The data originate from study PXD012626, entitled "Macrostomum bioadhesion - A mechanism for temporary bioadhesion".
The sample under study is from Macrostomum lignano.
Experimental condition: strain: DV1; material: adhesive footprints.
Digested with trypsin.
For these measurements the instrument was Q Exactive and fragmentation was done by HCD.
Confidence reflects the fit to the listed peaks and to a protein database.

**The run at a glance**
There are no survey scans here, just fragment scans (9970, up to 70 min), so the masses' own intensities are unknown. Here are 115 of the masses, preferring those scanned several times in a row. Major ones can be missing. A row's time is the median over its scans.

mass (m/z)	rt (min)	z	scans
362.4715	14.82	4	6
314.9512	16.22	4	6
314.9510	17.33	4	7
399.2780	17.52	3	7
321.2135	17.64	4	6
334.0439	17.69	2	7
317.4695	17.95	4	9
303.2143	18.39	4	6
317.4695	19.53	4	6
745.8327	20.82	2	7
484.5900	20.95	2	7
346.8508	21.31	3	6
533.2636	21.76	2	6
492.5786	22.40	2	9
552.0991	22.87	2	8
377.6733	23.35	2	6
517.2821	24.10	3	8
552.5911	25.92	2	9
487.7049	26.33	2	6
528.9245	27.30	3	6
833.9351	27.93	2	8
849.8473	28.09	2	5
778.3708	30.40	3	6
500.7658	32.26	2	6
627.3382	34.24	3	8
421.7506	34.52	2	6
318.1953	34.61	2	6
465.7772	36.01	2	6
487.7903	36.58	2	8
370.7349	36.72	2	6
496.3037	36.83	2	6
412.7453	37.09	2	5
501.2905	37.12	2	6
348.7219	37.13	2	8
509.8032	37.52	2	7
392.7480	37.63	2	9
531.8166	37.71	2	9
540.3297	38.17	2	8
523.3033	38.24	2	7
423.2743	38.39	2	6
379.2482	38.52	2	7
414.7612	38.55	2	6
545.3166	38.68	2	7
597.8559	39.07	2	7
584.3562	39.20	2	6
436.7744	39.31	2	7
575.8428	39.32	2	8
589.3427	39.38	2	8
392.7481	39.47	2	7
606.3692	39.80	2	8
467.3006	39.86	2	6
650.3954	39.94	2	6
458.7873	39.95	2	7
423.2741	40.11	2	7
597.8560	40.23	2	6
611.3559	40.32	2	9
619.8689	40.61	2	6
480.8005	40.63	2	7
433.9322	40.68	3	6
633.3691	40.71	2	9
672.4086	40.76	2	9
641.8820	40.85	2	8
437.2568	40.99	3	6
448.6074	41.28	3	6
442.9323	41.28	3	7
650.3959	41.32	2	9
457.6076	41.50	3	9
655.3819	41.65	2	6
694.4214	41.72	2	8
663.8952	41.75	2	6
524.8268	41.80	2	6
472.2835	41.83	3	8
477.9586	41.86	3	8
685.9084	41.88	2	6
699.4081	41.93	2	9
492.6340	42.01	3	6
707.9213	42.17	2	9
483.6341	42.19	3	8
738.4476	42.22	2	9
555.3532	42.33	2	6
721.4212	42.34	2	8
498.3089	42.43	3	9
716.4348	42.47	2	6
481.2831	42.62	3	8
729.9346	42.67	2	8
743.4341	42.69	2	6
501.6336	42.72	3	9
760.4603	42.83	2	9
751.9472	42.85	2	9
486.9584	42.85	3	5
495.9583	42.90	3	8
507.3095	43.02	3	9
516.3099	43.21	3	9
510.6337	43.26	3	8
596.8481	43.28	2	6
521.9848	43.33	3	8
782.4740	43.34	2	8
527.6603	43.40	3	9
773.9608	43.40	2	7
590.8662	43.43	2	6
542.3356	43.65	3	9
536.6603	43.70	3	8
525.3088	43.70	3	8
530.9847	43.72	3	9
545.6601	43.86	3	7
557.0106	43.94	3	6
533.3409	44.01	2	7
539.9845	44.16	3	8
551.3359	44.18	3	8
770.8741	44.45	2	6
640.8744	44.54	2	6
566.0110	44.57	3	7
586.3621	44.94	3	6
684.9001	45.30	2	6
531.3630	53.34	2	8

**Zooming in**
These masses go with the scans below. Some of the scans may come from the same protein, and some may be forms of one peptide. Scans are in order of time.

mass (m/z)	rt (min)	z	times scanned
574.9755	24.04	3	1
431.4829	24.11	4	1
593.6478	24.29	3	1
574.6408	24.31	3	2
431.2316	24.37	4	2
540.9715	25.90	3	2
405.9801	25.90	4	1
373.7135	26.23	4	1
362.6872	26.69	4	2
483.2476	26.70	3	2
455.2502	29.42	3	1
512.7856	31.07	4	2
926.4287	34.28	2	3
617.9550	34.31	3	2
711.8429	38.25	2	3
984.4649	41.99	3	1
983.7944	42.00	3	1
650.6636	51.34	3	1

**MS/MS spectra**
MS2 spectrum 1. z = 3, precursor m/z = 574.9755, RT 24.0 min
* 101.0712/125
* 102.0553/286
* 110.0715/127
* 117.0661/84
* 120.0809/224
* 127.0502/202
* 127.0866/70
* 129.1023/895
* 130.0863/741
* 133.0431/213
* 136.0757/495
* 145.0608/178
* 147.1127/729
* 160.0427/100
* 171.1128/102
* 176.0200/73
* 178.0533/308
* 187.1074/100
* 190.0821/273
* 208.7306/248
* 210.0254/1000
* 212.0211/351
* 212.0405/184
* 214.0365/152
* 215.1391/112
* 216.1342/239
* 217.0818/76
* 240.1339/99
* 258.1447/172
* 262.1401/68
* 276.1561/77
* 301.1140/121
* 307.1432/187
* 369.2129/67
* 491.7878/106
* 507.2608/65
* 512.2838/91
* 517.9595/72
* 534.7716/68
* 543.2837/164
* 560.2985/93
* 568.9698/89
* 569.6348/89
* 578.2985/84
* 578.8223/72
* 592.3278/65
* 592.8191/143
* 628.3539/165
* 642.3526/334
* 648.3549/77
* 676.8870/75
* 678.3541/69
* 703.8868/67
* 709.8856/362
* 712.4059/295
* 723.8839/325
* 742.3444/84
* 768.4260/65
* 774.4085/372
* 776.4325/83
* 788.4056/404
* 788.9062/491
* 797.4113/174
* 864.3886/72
Peak identities: y1 (147.1127), y2 (276.1561), y10²⁺ (592.3278), b10²⁺ (543.2837), b11²⁺ (592.8191), b12²⁺ (642.3526), b13²⁺ (723.8839), b14²⁺ (788.4056), y1-H2O (129.1023), y1-NH3 (130.0863), y2-H2O (258.1447), y6-NH3 (776.4325), b10-NH3²⁺ (534.7716), a2 (127.0866), prec-NH3³⁺ (568.9698), imm. E (102.0553), imm. Y (136.0757), b14²⁺ isotope (788.9062)
Candidate sequences: {"GPNRNAGYVRVVYEK with an M+1 precursor": 0.90}

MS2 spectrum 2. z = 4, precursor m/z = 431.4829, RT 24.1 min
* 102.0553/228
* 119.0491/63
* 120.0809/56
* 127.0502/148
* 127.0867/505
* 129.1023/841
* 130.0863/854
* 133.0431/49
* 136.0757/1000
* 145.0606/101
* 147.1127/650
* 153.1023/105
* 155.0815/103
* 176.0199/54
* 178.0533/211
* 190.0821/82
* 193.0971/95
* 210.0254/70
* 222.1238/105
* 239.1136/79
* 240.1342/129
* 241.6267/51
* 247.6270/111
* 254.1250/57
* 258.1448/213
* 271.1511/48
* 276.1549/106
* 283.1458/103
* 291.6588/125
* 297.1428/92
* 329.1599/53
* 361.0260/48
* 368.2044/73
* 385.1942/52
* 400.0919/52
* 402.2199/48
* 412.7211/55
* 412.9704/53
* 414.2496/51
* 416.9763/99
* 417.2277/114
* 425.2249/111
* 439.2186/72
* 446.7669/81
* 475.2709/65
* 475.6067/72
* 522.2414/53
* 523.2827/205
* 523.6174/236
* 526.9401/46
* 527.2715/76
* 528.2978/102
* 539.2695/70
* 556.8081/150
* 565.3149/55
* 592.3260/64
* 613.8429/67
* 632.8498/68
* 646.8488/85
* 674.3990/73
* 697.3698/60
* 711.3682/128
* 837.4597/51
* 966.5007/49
Peak identities: y1 (147.1127), y2 (276.1549), y3 (439.2186), y7²⁺ (446.7669), y8²⁺ (528.2978), y9²⁺ (556.8081), y10²⁺ (592.3260), y13³⁺ (523.2827), y14⁴⁺ (416.9763), b2 (155.0815), b4 (425.2249), b5 (539.2695), y1-H2O (129.1023), y1-NH3 (130.0863), y2-H2O (258.1448), b5-NH3 (522.2414), b6-NH3²⁺ (297.1428), a2 (127.0867), int(NR) (271.1511), int(PNR) (368.2044), int(NRN) (385.1942), imm. E (102.0553), imm. Y (136.0757), y14⁴⁺ isotope (417.2277), y13³⁺ isotope (523.6174)
Candidate sequences: {"GPNRNAGYVRVVYEK with an M+1 precursor": 0.99}

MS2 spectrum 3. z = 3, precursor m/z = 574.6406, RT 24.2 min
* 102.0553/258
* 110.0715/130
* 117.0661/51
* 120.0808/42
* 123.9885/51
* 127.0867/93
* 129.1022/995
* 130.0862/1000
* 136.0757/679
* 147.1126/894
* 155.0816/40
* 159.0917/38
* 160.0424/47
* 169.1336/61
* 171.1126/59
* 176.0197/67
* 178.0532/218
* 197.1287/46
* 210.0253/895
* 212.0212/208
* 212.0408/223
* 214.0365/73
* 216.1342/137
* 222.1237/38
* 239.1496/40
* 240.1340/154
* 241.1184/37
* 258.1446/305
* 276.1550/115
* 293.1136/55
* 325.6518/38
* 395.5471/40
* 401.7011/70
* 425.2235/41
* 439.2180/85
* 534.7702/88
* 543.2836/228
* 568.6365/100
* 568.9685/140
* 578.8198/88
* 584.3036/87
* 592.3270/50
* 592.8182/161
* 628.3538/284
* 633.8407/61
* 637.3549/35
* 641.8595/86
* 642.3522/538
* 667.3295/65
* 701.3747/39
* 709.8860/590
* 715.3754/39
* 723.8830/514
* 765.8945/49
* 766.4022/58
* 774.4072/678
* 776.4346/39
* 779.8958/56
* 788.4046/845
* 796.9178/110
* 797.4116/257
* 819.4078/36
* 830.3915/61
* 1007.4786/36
Peak identities: y1 (147.1126), y2 (276.1550), y3 (439.2180), y5 (637.3549), y10²⁺ (592.3270), b2 (155.0816), b4 (425.2235), b7 (667.3295), b8 (830.3915), b10²⁺ (543.2836), b11²⁺ (592.8182), b12²⁺ (642.3522), b13²⁺ (723.8830), b14²⁺ (788.4046), y1-H2O (129.1022), y1-NH3 (130.0862), y2-H2O (258.1446), y6-NH3 (776.4346), b7-NH3²⁺ (325.6518), b10-NH3²⁺ (534.7702), b11-NH3²⁺ (584.3036), b12-NH3²⁺ (633.8407), b13-NH3²⁺ (715.3754), b14-NH3²⁺ (779.8958), a2 (127.0867), prec-H2O³⁺ (568.6365), prec-NH3³⁺ (568.9685), int(YE) (293.1136), imm. E (102.0553), imm. Y (136.0757)
Candidate sequences: {"GPNRNAGYVRVVYEK": 0.99}

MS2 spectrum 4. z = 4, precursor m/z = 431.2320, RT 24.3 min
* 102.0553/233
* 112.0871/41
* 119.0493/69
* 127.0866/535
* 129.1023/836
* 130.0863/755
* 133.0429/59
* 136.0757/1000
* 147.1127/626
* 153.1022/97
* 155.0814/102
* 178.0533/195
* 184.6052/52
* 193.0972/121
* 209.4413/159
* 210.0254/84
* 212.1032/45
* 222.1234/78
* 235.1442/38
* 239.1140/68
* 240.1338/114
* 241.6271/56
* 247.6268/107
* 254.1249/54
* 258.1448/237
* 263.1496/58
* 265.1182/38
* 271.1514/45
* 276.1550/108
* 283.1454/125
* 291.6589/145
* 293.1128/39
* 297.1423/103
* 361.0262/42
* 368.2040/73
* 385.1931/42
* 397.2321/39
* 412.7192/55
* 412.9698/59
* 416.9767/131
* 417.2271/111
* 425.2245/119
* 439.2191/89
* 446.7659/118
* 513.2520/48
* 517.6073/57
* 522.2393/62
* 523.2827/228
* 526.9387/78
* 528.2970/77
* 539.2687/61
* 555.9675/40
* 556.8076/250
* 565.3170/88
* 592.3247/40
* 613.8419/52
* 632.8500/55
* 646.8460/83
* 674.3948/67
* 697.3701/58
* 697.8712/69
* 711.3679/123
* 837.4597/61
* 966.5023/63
The same neutral mass as scan 3, at another charge and at about the same time. The peaks in common include that scan's b2, b4, y1, y2, y3 and y10²⁺.
Peak identities: y1 (147.1127), y2 (276.1550), y3 (439.2191), y6²⁺ (397.2321), y7²⁺ (446.7659), y8²⁺ (528.2970), y9²⁺ (556.8076), y10²⁺ (592.3247), y13³⁺ (523.2827), y14⁴⁺ (416.9767), b2 (155.0814), b4 (425.2245), b5 (539.2687), y1-H2O (129.1023), y1-NH3 (130.0863), y2-H2O (258.1448), b5-NH3 (522.2393), b6-NH3²⁺ (297.1423), a2 (127.0866), int(PN) (212.1032), int(YE-CO) (265.1182), int(NR) (271.1514), int(YE) (293.1128), int(PNR) (368.2040), int(NRN) (385.1931), imm. E (102.0553), imm. R-NH3 (112.0871), imm. Y (136.0757), y14⁴⁺ isotope (417.2271)
Candidate sequences: {"GPNRNAGYVRVVYEK": 0.99}

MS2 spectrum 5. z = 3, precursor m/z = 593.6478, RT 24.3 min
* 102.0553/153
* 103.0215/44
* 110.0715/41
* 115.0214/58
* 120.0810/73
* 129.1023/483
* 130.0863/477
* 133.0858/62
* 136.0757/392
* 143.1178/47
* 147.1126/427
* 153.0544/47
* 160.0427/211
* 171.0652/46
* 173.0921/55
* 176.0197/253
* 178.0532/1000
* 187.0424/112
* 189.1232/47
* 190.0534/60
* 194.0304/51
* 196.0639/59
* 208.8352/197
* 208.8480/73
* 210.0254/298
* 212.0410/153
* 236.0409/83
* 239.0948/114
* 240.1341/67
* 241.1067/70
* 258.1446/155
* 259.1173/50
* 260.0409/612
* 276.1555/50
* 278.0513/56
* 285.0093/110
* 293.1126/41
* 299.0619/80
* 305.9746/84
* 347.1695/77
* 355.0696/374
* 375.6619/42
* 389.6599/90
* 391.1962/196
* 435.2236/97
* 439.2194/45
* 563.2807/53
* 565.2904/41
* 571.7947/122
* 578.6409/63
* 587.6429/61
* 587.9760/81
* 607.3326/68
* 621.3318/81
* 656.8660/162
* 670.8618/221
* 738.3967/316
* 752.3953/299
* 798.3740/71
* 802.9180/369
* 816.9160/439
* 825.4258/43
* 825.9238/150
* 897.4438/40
Peak identities: y1 (147.1126), y2 (276.1555), y3 (439.2194), b10²⁺ (571.7947), b11²⁺ (621.3318), b12²⁺ (670.8618), b13²⁺ (752.3953), b14²⁺ (816.9160), y1-H2O (129.1023), y1-NH3 (130.0863), y2-H2O (258.1446), b10-NH3²⁺ (563.2807), prec-H2O³⁺ (587.6429), prec-NH3³⁺ (587.9760), int(AGYV) (391.1962), imm. E (102.0553), imm. Y (136.0757)
Candidate sequences: {"[+57.0215]-GPNRNAGYVRVVYEK": 0.30, "another sequence or form": 0.70}

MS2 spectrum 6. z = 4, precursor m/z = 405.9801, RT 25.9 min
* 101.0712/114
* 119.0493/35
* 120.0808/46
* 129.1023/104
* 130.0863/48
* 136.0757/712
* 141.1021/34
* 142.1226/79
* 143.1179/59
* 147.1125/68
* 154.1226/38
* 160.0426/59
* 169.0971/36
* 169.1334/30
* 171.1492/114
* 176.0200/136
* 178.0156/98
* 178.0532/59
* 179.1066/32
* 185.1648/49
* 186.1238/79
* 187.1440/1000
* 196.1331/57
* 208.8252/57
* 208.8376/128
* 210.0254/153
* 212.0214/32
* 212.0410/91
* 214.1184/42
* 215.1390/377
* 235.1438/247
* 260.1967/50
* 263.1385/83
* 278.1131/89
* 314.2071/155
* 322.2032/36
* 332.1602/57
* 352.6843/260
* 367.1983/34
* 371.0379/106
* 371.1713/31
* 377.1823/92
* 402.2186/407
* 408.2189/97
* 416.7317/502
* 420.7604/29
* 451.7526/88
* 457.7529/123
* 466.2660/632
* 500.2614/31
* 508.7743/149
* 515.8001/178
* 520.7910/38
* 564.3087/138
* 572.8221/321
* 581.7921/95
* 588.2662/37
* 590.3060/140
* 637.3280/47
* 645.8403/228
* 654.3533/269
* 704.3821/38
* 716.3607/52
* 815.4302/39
Peak identities: y1 (147.1125), y5²⁺ (367.1983), y6²⁺ (416.7317), y7²⁺ (466.2660), y8²⁺ (515.8001), y9²⁺ (572.8221), y10²⁺ (654.3533), b2 (215.1390), b3 (314.2071), y1-H2O (129.1023), y1-NH3 (130.0863), y5-NH3 (716.3607), y6-NH3 (815.4302), y6-NH3²⁺ (408.2189), y7-NH3²⁺ (457.7529), y9-NH3²⁺ (564.3087), y10-NH3²⁺ (645.8403), a2 (187.1440), int(NV-CO) (186.1238), int(NV) (214.1184), int(VY-CO) (235.1438), int(VY) (263.1385), int(YN) (278.1131), int(VYN) (377.1823), imm. Y (136.0757)
Candidate sequences: {"TIVYNVVVNRRC[+57.0215]K": 0.99}

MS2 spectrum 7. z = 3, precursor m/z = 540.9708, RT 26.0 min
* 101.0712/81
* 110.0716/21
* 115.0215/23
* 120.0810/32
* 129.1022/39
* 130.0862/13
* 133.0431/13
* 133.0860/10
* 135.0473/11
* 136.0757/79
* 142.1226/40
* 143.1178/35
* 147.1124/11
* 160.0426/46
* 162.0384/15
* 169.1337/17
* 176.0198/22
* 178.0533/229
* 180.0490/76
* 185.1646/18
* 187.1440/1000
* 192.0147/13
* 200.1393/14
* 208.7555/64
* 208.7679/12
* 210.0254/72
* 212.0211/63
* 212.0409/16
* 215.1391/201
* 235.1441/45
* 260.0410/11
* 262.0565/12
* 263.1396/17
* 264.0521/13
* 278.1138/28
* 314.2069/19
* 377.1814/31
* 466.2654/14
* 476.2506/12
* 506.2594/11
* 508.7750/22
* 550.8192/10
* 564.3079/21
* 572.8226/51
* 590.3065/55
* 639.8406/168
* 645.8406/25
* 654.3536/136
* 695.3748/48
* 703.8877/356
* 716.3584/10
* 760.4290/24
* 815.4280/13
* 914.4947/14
The same neutral mass as scan 6, in a different charge state and at about the same time. The peaks in common include scan 6's b2, b3, y1, y7²⁺, y9²⁺ and y10²⁺.
Peak identities: y1 (147.1124), y7²⁺ (466.2654), y9²⁺ (572.8226), y10²⁺ (654.3536), y11²⁺ (703.8877), y12²⁺ (760.4290), b2 (215.1391), b3 (314.2069), y1-H2O (129.1022), y1-NH3 (130.0862), y5-NH3 (716.3584), y6-NH3 (815.4280), y7-NH3 (914.4947), y9-NH3²⁺ (564.3079), y10-NH3²⁺ (645.8406), y11-NH3²⁺ (695.3748), a2 (187.1440), int(VY-CO) (235.1441), int(VY) (263.1396), int(YN) (278.1138), int(VYN) (377.1814), int(VYNV) (476.2506), imm. C(cam) (133.0431), imm. Y (136.0757)
Candidate sequences: {"TIVYNVVVNRRC[+57.0215]K": 0.99}

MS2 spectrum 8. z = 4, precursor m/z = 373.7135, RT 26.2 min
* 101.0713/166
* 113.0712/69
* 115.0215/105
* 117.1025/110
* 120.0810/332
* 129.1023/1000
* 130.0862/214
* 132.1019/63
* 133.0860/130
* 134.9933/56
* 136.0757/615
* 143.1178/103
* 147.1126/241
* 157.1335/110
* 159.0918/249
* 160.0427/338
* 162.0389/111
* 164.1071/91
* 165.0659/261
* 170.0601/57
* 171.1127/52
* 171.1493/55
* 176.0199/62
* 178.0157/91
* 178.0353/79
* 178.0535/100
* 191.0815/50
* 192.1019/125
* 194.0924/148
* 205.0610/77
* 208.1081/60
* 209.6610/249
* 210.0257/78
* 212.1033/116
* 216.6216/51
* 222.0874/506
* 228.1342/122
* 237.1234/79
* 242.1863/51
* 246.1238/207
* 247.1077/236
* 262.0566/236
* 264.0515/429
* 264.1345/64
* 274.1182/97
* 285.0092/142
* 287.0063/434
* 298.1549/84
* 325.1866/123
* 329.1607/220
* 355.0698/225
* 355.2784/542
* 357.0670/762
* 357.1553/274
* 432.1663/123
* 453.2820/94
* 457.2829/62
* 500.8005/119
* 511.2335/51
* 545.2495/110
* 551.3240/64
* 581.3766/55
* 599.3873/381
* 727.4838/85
Peak identities: y1 (147.1126), y5 (599.3873), y6 (727.4838), y7²⁺ (457.2829), y8²⁺ (500.8005), y9²⁺ (551.3240), b2 (228.1342), y1-H2O (129.1023), y1-NH3 (130.0862), imm. Q (101.0713), imm. Y (136.0757), imm. W (159.0918)
Candidate sequences: {"VQYTSWKPNLKK": 0.99}

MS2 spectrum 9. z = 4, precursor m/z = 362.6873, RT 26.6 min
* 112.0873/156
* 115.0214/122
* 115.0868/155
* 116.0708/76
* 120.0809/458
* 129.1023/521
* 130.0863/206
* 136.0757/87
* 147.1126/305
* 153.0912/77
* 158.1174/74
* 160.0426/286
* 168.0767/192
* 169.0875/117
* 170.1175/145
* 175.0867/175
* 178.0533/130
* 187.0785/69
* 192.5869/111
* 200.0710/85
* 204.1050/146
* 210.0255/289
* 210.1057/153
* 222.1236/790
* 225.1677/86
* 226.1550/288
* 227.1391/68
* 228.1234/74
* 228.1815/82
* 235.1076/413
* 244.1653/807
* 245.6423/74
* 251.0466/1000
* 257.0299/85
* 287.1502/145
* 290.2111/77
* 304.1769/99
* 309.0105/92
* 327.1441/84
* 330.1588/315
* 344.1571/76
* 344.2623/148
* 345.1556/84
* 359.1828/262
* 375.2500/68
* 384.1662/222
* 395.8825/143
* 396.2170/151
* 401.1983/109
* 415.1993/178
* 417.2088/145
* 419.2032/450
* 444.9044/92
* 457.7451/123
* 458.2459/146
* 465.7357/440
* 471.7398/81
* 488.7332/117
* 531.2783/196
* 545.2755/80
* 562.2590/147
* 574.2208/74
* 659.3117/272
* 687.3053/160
Peak identities: y1 (147.1126), y2 (244.1653), y6²⁺ (417.2088), y7²⁺ (465.7357), y9³⁺ (395.8825), y10³⁺ (444.9044), b3 (419.2032), b3²⁺ (210.1057), y1-H2O (129.1023), y1-NH3 (130.0863), y2-H2O (226.1550), y2-NH3 (227.1391), a2 (235.1076), int(PC[+57.0215]RC[+57.0215]) (574.2208), int(PC[+57.0215]RC[+57.0215]I) (687.3053), imm. R-NH3 (112.0873), imm. F (120.0809), y9³⁺ isotope (396.2170)
Candidate sequences: {"DFRVPC[+57.0215]RC[+57.0215]IPK": 0.95}

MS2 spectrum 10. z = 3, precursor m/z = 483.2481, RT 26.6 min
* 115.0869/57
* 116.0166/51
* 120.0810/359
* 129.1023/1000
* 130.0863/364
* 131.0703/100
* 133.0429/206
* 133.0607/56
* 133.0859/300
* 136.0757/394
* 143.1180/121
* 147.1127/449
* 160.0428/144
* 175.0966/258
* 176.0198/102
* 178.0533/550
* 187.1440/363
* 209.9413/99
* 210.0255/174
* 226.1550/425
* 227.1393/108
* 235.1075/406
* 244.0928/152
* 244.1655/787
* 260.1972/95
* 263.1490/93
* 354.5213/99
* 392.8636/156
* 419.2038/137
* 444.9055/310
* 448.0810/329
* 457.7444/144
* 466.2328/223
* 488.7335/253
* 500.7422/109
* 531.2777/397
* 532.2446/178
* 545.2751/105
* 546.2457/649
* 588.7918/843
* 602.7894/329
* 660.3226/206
Same neutral mass as scan 9, in a different charge state and at about the same time. The peaks in common include scan 9's b3, y1, y2 and y10³⁺.
Peak identities: y1 (147.1127), y2 (244.1655), y10³⁺ (444.9055), b3 (419.2038), b7²⁺ (466.2328), b8²⁺ (546.2457), b9²⁺ (602.7894), y1-H2O (129.1023), y1-NH3 (130.0863), y2-H2O (226.1550), y2-NH3 (227.1393), a2 (235.1075), imm. F (120.0810), imm. C(cam) (133.0429)
Candidate sequences: {"DFRVPC[+57.0215]RC[+57.0215]IPK": 0.90}

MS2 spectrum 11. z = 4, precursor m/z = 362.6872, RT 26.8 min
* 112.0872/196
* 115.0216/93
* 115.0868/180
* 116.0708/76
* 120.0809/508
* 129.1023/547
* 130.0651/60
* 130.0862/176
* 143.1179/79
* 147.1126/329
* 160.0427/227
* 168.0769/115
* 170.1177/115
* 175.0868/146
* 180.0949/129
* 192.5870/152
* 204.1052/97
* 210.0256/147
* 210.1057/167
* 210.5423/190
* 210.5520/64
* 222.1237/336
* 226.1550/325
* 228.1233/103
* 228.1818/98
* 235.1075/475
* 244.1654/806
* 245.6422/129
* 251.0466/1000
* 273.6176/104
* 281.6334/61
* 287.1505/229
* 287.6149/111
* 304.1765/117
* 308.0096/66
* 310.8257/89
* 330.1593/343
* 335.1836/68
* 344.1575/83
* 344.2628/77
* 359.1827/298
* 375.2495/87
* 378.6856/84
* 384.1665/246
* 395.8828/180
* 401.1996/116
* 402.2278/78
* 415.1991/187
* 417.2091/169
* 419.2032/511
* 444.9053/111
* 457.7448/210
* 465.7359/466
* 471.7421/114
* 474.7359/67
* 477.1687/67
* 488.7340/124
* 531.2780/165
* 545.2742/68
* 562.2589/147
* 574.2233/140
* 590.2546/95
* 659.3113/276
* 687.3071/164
Same precursor as scan 9 and at about the same time. Recurring here: that scan's b3, b3²⁺, y1, y2, y6²⁺, y7²⁺, y9³⁺ and y10³⁺.
Peak identities: y1 (147.1126), y2 (244.1654), y6²⁺ (417.2091), y7²⁺ (465.7359), y7³⁺ (310.8257), y9³⁺ (395.8828), y10³⁺ (444.9053), b3 (419.2032), b3²⁺ (210.1057), y1-H2O (129.1023), y1-NH3 (130.0862), y2-H2O (226.1550), a2 (235.1075), int(C[+57.0215]RC[+57.0215]) (477.1687), int(PC[+57.0215]RC[+57.0215]) (574.2233), int(C[+57.0215]RC[+57.0215]I) (590.2546), int(PC[+57.0215]RC[+57.0215]I) (687.3071), imm. R-NH3 (112.0872), imm. F (120.0809)
Candidate sequences: {"DFRVPC[+57.0215]RC[+57.0215]IPK": 0.95}

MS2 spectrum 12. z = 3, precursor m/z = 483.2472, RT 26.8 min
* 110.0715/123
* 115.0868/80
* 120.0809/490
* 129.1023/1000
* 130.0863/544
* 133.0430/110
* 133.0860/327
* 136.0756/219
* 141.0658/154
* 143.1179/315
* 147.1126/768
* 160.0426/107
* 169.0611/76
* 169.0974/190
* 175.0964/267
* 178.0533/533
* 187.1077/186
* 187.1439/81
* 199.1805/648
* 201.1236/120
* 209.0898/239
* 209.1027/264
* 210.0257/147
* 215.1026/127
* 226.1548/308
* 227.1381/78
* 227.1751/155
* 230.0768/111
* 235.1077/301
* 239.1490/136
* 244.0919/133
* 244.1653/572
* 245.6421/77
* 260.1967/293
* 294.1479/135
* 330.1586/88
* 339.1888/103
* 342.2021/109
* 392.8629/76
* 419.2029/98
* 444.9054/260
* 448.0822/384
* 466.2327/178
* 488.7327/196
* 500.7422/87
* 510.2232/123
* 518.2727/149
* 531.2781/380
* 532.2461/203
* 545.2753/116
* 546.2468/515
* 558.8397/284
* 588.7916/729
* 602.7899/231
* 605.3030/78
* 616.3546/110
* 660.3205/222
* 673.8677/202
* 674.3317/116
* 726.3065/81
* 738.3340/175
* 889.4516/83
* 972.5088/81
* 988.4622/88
Same neutral mass as scan 11, at another charge and at about the same time. Shared peaks include scan 11's b3, y1, y2 and y10³⁺.
Peak identities: y1 (147.1126), y2 (244.1653), y10³⁺ (444.9054), b3 (419.2029), b4 (518.2727), b7²⁺ (466.2327), b8²⁺ (546.2468), b9²⁺ (602.7899), y1-H2O (129.1023), y1-NH3 (130.0863), y2-H2O (226.1548), y2-NH3 (227.1381), a2 (235.1077), imm. F (120.0809), imm. C(cam) (133.0430)
Candidate sequences: {"DFRVPC[+57.0215]RC[+57.0215]IPK": 0.95}

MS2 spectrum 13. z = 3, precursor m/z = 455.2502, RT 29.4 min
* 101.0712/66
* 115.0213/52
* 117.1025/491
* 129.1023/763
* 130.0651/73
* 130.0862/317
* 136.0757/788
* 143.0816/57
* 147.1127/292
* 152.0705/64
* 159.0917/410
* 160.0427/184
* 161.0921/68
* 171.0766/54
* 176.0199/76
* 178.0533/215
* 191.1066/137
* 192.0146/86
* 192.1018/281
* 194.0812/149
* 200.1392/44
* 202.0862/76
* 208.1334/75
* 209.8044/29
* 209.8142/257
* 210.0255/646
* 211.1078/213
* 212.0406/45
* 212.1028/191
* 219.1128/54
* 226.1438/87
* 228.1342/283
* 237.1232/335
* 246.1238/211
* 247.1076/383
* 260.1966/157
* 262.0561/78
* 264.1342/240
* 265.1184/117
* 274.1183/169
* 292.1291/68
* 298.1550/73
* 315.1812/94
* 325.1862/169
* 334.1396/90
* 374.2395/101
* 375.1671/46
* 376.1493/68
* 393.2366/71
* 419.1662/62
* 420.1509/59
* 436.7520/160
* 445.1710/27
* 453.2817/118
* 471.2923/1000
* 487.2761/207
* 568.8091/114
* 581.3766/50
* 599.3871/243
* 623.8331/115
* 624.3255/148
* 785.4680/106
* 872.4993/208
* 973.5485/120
Relative to scan 8, the neutral mass is about 128.10 Da lighter. Shared peaks include that scan's b2 and y1. Moved by the same mass, divided by the ion's charge: that scan's y5 to 471.2923 (y4 here), y6 to 599.3871 (y5 here), y7²⁺ to 393.2366 (y6²⁺ here), y8²⁺ to 436.7520 (y7²⁺ here), y9²⁺ to 487.2761 (y8²⁺ here).
Peak identities: y1 (147.1127), y2 (260.1966), y3 (374.2395), y4 (471.2923), y5 (599.3871), y6 (785.4680), y6²⁺ (393.2366), y7 (872.4993), y7²⁺ (436.7520), y8 (973.5485), y8²⁺ (487.2761), y8³⁺ (325.1862), y9²⁺ (568.8091), b2 (228.1342), y1-H2O (129.1023), y1-NH3 (130.0862), y4-H2O (453.2817), y10-H2O²⁺ (623.8331), y10-NH3²⁺ (624.3255), b2-NH3 (211.1078), a2 (200.1392), int(PN) (212.1028), int(YT-CO) (237.1232), int(SW-CO) (246.1238), int(YT-H2O) (247.1076), int(QY-CO) (264.1342), int(YT) (265.1184), int(SW) (274.1183), int(QY) (292.1291), int(WK) (315.1812), int(TSW) (375.1671), imm. Q (101.0712), imm. Y (136.0757), imm. W (159.0917)
Candidate sequences: {"VQYTSWKPNLK": 0.99}

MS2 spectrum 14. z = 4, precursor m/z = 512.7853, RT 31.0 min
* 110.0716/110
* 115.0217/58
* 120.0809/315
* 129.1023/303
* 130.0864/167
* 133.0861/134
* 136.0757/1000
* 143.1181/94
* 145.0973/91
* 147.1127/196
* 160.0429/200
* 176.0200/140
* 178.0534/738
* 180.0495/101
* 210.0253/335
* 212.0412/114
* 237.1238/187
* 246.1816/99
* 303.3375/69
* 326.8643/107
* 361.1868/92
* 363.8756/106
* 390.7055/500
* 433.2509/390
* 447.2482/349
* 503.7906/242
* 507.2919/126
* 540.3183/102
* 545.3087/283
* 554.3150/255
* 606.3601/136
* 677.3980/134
Peak identities: y1 (147.1127), y2 (246.1816), y4 (507.2919), y5 (606.3601), y6 (677.3980), b6²⁺ (390.7055), b7²⁺ (447.2482), b8²⁺ (503.7906), b9²⁺ (554.3150), y1-H2O (129.1023), y1-NH3 (130.0864), b9-H2O²⁺ (545.3087), int(VNF) (361.1868), imm. H (110.0716), imm. F (120.0809), imm. Y (136.0757)
Candidate sequences: {"RC[+57.0215]IRGHIITYTAVNFVK": 0.99}

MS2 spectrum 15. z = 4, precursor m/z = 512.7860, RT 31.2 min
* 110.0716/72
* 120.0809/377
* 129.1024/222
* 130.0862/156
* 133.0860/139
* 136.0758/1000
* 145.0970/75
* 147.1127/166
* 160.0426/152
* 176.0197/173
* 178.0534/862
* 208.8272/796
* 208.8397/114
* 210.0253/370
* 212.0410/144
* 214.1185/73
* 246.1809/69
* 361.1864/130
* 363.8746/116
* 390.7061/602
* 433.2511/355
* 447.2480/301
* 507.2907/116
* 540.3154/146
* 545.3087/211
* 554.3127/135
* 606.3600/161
The same precursor as scan 14 and at about the same time. The peaks in common include scan 14's b6²⁺, b7²⁺, b9²⁺, y1, y2, y4 and y5.
Peak identities: y1 (147.1127), y2 (246.1809), y4 (507.2907), y5 (606.3600), b6²⁺ (390.7061), b7²⁺ (447.2480), b9²⁺ (554.3127), y1-H2O (129.1024), y1-NH3 (130.0862), b9-H2O²⁺ (545.3087), int(VN) (214.1185), int(VNF) (361.1864), imm. H (110.0716), imm. F (120.0809), imm. Y (136.0758)
Candidate sequences: {"RC[+57.0215]IRGHIITYTAVNFVK": 0.99}

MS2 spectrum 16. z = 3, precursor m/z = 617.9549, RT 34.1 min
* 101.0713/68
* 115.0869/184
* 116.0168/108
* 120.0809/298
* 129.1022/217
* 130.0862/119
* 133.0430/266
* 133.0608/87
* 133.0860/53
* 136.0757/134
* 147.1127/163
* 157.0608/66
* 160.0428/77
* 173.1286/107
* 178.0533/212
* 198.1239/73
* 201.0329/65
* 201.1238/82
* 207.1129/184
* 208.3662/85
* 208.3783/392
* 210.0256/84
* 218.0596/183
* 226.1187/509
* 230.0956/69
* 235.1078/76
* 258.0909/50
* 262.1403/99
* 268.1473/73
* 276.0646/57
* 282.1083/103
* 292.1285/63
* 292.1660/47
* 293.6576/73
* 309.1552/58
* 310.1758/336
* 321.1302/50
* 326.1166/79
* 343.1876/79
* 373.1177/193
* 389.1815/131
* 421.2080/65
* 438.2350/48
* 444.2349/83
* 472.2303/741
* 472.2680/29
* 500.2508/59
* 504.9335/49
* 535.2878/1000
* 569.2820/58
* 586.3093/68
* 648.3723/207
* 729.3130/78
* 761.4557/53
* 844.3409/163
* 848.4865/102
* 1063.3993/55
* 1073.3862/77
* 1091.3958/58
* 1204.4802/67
Peak identities: y1 (147.1127), y2 (310.1758), y3 (438.2350), y4 (535.2878), y4²⁺ (268.1473), y5 (648.3723), y6 (761.4557), y7 (848.4865), b2 (343.1876), b3 (472.2303), b4 (569.2820), b5 (729.3130), b6 (844.3409), b8 (1091.3958), b9 (1204.4802), y1-H2O (129.1022), y1-NH3 (130.0862), y2-H2O (292.1660), y3-NH3 (421.2080), b8-H2O (1073.3862), a3 (444.2349), int(SL-CO) (173.1286), int(PQ-CO) (198.1239), int(SL) (201.1238), int(PQ) (226.1187), int(PC[+57.0215]-CO) (230.0956), int(PC[+57.0215]) (258.0909), int(C[+57.0215]D) (276.0646), int(QY) (292.1285), int(PC[+57.0215]D) (373.1177), int(PQY) (389.1815), imm. Q (101.0713), imm. C(cam) (133.0430), imm. Y (136.0757)
Candidate sequences: {"RWEPC[+57.0215]DC[+57.0215]SLIPQYK": 0.99}

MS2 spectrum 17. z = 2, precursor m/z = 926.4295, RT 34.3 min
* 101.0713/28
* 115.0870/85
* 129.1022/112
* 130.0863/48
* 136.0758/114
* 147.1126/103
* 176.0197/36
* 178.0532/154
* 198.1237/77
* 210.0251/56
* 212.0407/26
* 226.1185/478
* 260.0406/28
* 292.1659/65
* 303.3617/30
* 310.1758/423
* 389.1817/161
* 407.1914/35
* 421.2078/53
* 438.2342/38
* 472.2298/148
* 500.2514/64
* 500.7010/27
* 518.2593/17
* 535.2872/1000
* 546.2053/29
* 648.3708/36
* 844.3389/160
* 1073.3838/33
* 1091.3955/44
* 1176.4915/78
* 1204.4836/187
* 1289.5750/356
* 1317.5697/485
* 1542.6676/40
Same neutral mass as scan 16, at another charge and at about the same time. The peaks in common include scan 16's b6, b8, b9, y1, y2, y3, y4 and y5.
Peak identities: y1 (147.1126), y2 (310.1758), y3 (438.2342), y4 (535.2872), y5 (648.3708), b3 (472.2298), b6 (844.3389), b8 (1091.3955), b8²⁺ (546.2053), b9 (1204.4836), b10 (1317.5697), b12 (1542.6676), y1-H2O (129.1022), y1-NH3 (130.0863), y2-H2O (292.1659), y3-NH3 (421.2078), y4-NH3 (518.2593), b8-H2O (1073.3838), a9 (1176.4915), a10 (1289.5750), int(PQ-CO) (198.1237), int(PQ) (226.1185), int(PQY) (389.1817), imm. Q (101.0713), imm. Y (136.0758)
Candidate sequences: {"RWEPC[+57.0215]DC[+57.0215]SLIPQYK": 0.99}

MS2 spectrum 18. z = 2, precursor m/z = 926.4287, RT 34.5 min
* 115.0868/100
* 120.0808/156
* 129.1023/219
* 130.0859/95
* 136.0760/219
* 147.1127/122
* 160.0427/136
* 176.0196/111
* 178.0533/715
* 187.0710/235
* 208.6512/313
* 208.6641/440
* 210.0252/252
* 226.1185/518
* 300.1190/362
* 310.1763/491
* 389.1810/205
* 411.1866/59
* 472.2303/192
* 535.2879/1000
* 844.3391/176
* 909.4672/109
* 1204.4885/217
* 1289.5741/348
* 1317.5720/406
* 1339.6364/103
The same neutral mass as scan 16, in a different charge state and at about the same time. Recurring here: that scan's b3, b6, b9, y1, y2 and y4.
Peak identities: y1 (147.1127), y2 (310.1763), y4 (535.2879), b3 (472.2303), b6 (844.3391), b9 (1204.4885), b10 (1317.5720), y1-H2O (129.1023), y1-NH3 (130.0859), a10 (1289.5741), int(PQY) (389.1810), imm. Y (136.0760)
Candidate sequences: {"RWEPC[+57.0215]DC[+57.0215]SLIPQYK": 0.90}

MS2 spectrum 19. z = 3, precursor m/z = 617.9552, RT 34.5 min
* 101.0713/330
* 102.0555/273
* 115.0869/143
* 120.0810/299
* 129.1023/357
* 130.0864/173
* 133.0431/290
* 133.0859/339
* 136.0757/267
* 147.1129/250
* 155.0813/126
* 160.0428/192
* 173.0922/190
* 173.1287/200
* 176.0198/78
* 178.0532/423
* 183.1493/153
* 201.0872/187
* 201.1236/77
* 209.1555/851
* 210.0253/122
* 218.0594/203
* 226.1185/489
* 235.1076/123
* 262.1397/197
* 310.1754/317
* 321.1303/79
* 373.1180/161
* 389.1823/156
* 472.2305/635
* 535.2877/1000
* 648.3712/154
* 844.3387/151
Same neutral mass as scan 17, at another charge and at about the same time. Shared peaks include that scan's b3, b6, y1, y2, y4 and y5.
Peak identities: y1 (147.1129), y2 (310.1754), y4 (535.2877), y5 (648.3712), b3 (472.2305), b6 (844.3387), y1-H2O (129.1023), y1-NH3 (130.0864), int(PC[+57.0215]D) (373.1180), int(PQY) (389.1823), imm. Q (101.0713), imm. E (102.0555), imm. C(cam) (133.0431), imm. Y (136.0757)
Candidate sequences: {"RWEPC[+57.0215]DC[+57.0215]SLIPQYK": 0.90}

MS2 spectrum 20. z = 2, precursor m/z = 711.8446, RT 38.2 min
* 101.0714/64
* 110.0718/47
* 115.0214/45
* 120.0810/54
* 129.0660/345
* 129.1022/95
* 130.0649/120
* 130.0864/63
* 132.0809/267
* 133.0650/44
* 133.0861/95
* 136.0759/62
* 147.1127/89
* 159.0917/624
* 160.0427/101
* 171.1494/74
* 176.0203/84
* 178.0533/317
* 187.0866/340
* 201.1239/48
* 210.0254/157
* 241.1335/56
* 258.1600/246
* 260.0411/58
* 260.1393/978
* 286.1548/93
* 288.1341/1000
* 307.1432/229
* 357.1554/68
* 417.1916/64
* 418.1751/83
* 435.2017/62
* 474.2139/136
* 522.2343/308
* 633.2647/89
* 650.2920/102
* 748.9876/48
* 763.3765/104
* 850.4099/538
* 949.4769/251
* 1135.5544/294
Peak identities: y1 (147.1127), y2 (307.1432), y3 (435.2017), y4 (522.2343), y5 (650.2920), y6 (763.3765), y7 (850.4099), y8 (949.4769), y9 (1135.5544), b2 (288.1341), b3 (474.2139), y1-H2O (129.1022), y1-NH3 (130.0864), y3-NH3 (418.1751), y5-NH3 (633.2647), y7-NH3²⁺ (417.1916), a2 (260.1393), int(SL) (201.1239), int(WV-CO) (258.1600), int(WV) (286.1548), imm. Q (101.0714), imm. W (159.0917)
Candidate sequences: {"TWWVSLQSQC[+57.0215]K": 0.99}

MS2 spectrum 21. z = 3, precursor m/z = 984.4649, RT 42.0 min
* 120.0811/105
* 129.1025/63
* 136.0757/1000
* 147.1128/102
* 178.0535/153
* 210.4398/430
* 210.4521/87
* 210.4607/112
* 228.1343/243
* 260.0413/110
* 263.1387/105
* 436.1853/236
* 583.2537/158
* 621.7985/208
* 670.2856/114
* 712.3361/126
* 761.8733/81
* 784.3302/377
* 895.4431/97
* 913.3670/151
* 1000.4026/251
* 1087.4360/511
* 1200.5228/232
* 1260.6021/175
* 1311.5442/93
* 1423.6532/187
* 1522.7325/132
Peak identities: y1 (147.1128), y3 (436.1853), y4 (583.2537), y5 (670.2856), y7 (784.3302), y8 (913.3670), y9 (1000.4026), y10 (1087.4360), y11 (1200.5228), b8 (895.4431), b11 (1260.6021), b12 (1423.6532), b12²⁺ (712.3361), b13 (1522.7325), b13²⁺ (761.8733), y1-H2O (129.1025), y12-NH3 (1311.5442), b11-H2O²⁺ (621.7985), int(VQ) (228.1343), int(YV) (263.1387), imm. F (120.0811), imm. Y (136.0757)
Candidate sequences: {"SGAYFNRVTTYYVVQLSSEGGSFC[+57.0215]EK with an M+2 precursor": 0.99}

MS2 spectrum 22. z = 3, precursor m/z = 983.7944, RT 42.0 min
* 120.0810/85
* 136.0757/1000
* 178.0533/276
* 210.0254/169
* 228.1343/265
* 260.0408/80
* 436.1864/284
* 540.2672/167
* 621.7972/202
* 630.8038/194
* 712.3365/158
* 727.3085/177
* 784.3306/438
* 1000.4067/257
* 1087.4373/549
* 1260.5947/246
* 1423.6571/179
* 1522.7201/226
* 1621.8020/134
Peak identities: y3 (436.1864), y6 (727.3085), y7 (784.3306), y9 (1000.4067), y10 (1087.4373), b11 (1260.5947), b11²⁺ (630.8038), b12 (1423.6571), b12²⁺ (712.3365), b13 (1522.7201), b14 (1621.8020), b10-H2O²⁺ (540.2672), b11-H2O²⁺ (621.7972), int(VQ) (228.1343), imm. F (120.0810), imm. Y (136.0757)
Candidate sequences: {"SGAYFNRVTTYYVVQLSSEGGSFC[+57.0215]EK": 0.90}

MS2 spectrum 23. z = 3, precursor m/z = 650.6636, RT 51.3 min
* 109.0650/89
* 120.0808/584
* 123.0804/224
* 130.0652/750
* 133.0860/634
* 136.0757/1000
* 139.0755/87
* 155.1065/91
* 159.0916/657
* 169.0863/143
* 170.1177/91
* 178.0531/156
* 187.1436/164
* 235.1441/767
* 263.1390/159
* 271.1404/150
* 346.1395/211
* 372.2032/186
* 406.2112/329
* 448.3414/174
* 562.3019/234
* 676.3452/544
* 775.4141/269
Peak identities: y3 (406.2112), y5 (562.3019), y6 (676.3452), y7 (775.4141), b2 (263.1390), a2 (235.1441), int(VNG) (271.1404), imm. F (120.0808), imm. Y (136.0757), imm. W (159.0916)
Candidate sequences: {"YVDTFFWTLVNGVC[+57.0215]VK with an M+2 precursor": 0.90}

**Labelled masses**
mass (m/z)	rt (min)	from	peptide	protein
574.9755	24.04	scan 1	GPNRNAGYVRVVYEK with an M+1 precursor	GON domain-containing protein (A0A1I8G1P9)
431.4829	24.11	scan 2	GPNRNAGYVRVVYEK with an M+1 precursor	GON domain-containing protein (A0A1I8G1P9)
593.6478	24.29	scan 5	[+57.0215]-GPNRNAGYVRVVYEK (only a guess)	GON domain-containing protein (A0A1I8G1P9), if the peptide is right
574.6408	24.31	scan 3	GPNRNAGYVRVVYEK	GON domain-containing protein (A0A1I8G1P9)
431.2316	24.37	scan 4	GPNRNAGYVRVVYEK	GON domain-containing protein (A0A1I8G1P9)
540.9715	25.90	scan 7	TIVYNVVVNRRC[+57.0215]K	GON domain-containing protein (A0A1I8G1P9)
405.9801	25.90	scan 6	TIVYNVVVNRRC[+57.0215]K	GON domain-containing protein (A0A1I8G1P9)
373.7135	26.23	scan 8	VQYTSWKPNLKK	GON domain-containing protein (A0A1I8G1P9)
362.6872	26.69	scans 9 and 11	DFRVPC[+57.0215]RC[+57.0215]IPK	GON domain-containing protein (A0A1I8G1P9)
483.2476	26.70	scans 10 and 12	DFRVPC[+57.0215]RC[+57.0215]IPK	GON domain-containing protein (A0A1I8G1P9)
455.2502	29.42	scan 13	VQYTSWKPNLK	GON domain-containing protein (A0A1I8G1P9)
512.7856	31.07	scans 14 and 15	RC[+57.0215]IRGHIITYTAVNFVK	GON domain-containing protein (A0A1I8G1P9)
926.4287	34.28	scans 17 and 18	RWEPC[+57.0215]DC[+57.0215]SLIPQYK	GON domain-containing protein (A0A1I8G1P9)
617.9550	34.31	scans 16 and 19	RWEPC[+57.0215]DC[+57.0215]SLIPQYK	GON domain-containing protein (A0A1I8G1P9)
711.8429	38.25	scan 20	TWWVSLQSQC[+57.0215]K	GON domain-containing protein (A0A1I8G1P9)
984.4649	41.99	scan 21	SGAYFNRVTTYYVVQLSSEGGSFC[+57.0215]EK with an M+2 precursor	GON domain-containing protein (A0A1I8G1P9)
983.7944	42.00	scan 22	SGAYFNRVTTYYVVQLSSEGGSFC[+57.0215]EK	GON domain-containing protein (A0A1I8G1P9)
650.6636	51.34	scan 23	YVDTFFWTLVNGVC[+57.0215]VK with an M+2 precursor	GON domain-containing protein (A0A1I8G1P9)

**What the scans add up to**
- Scans 1, 2, 3, 4, 6, 7, 8, 9, 10, 11, 12, 13, 14, 15, 16, 17, 18, 19, 20, 21, 22 and 23: 10 peptides of GON domain-containing protein (A0A1I8G1P9). These scans cover residues 1457-1473, 1511-1525, 1540-1553, 1563-1588, 1743-1753, 1847-1857, 1961-1973, 2029-2040 and 2075-2090 of its 4800 residues. Scan 5 may belong here too.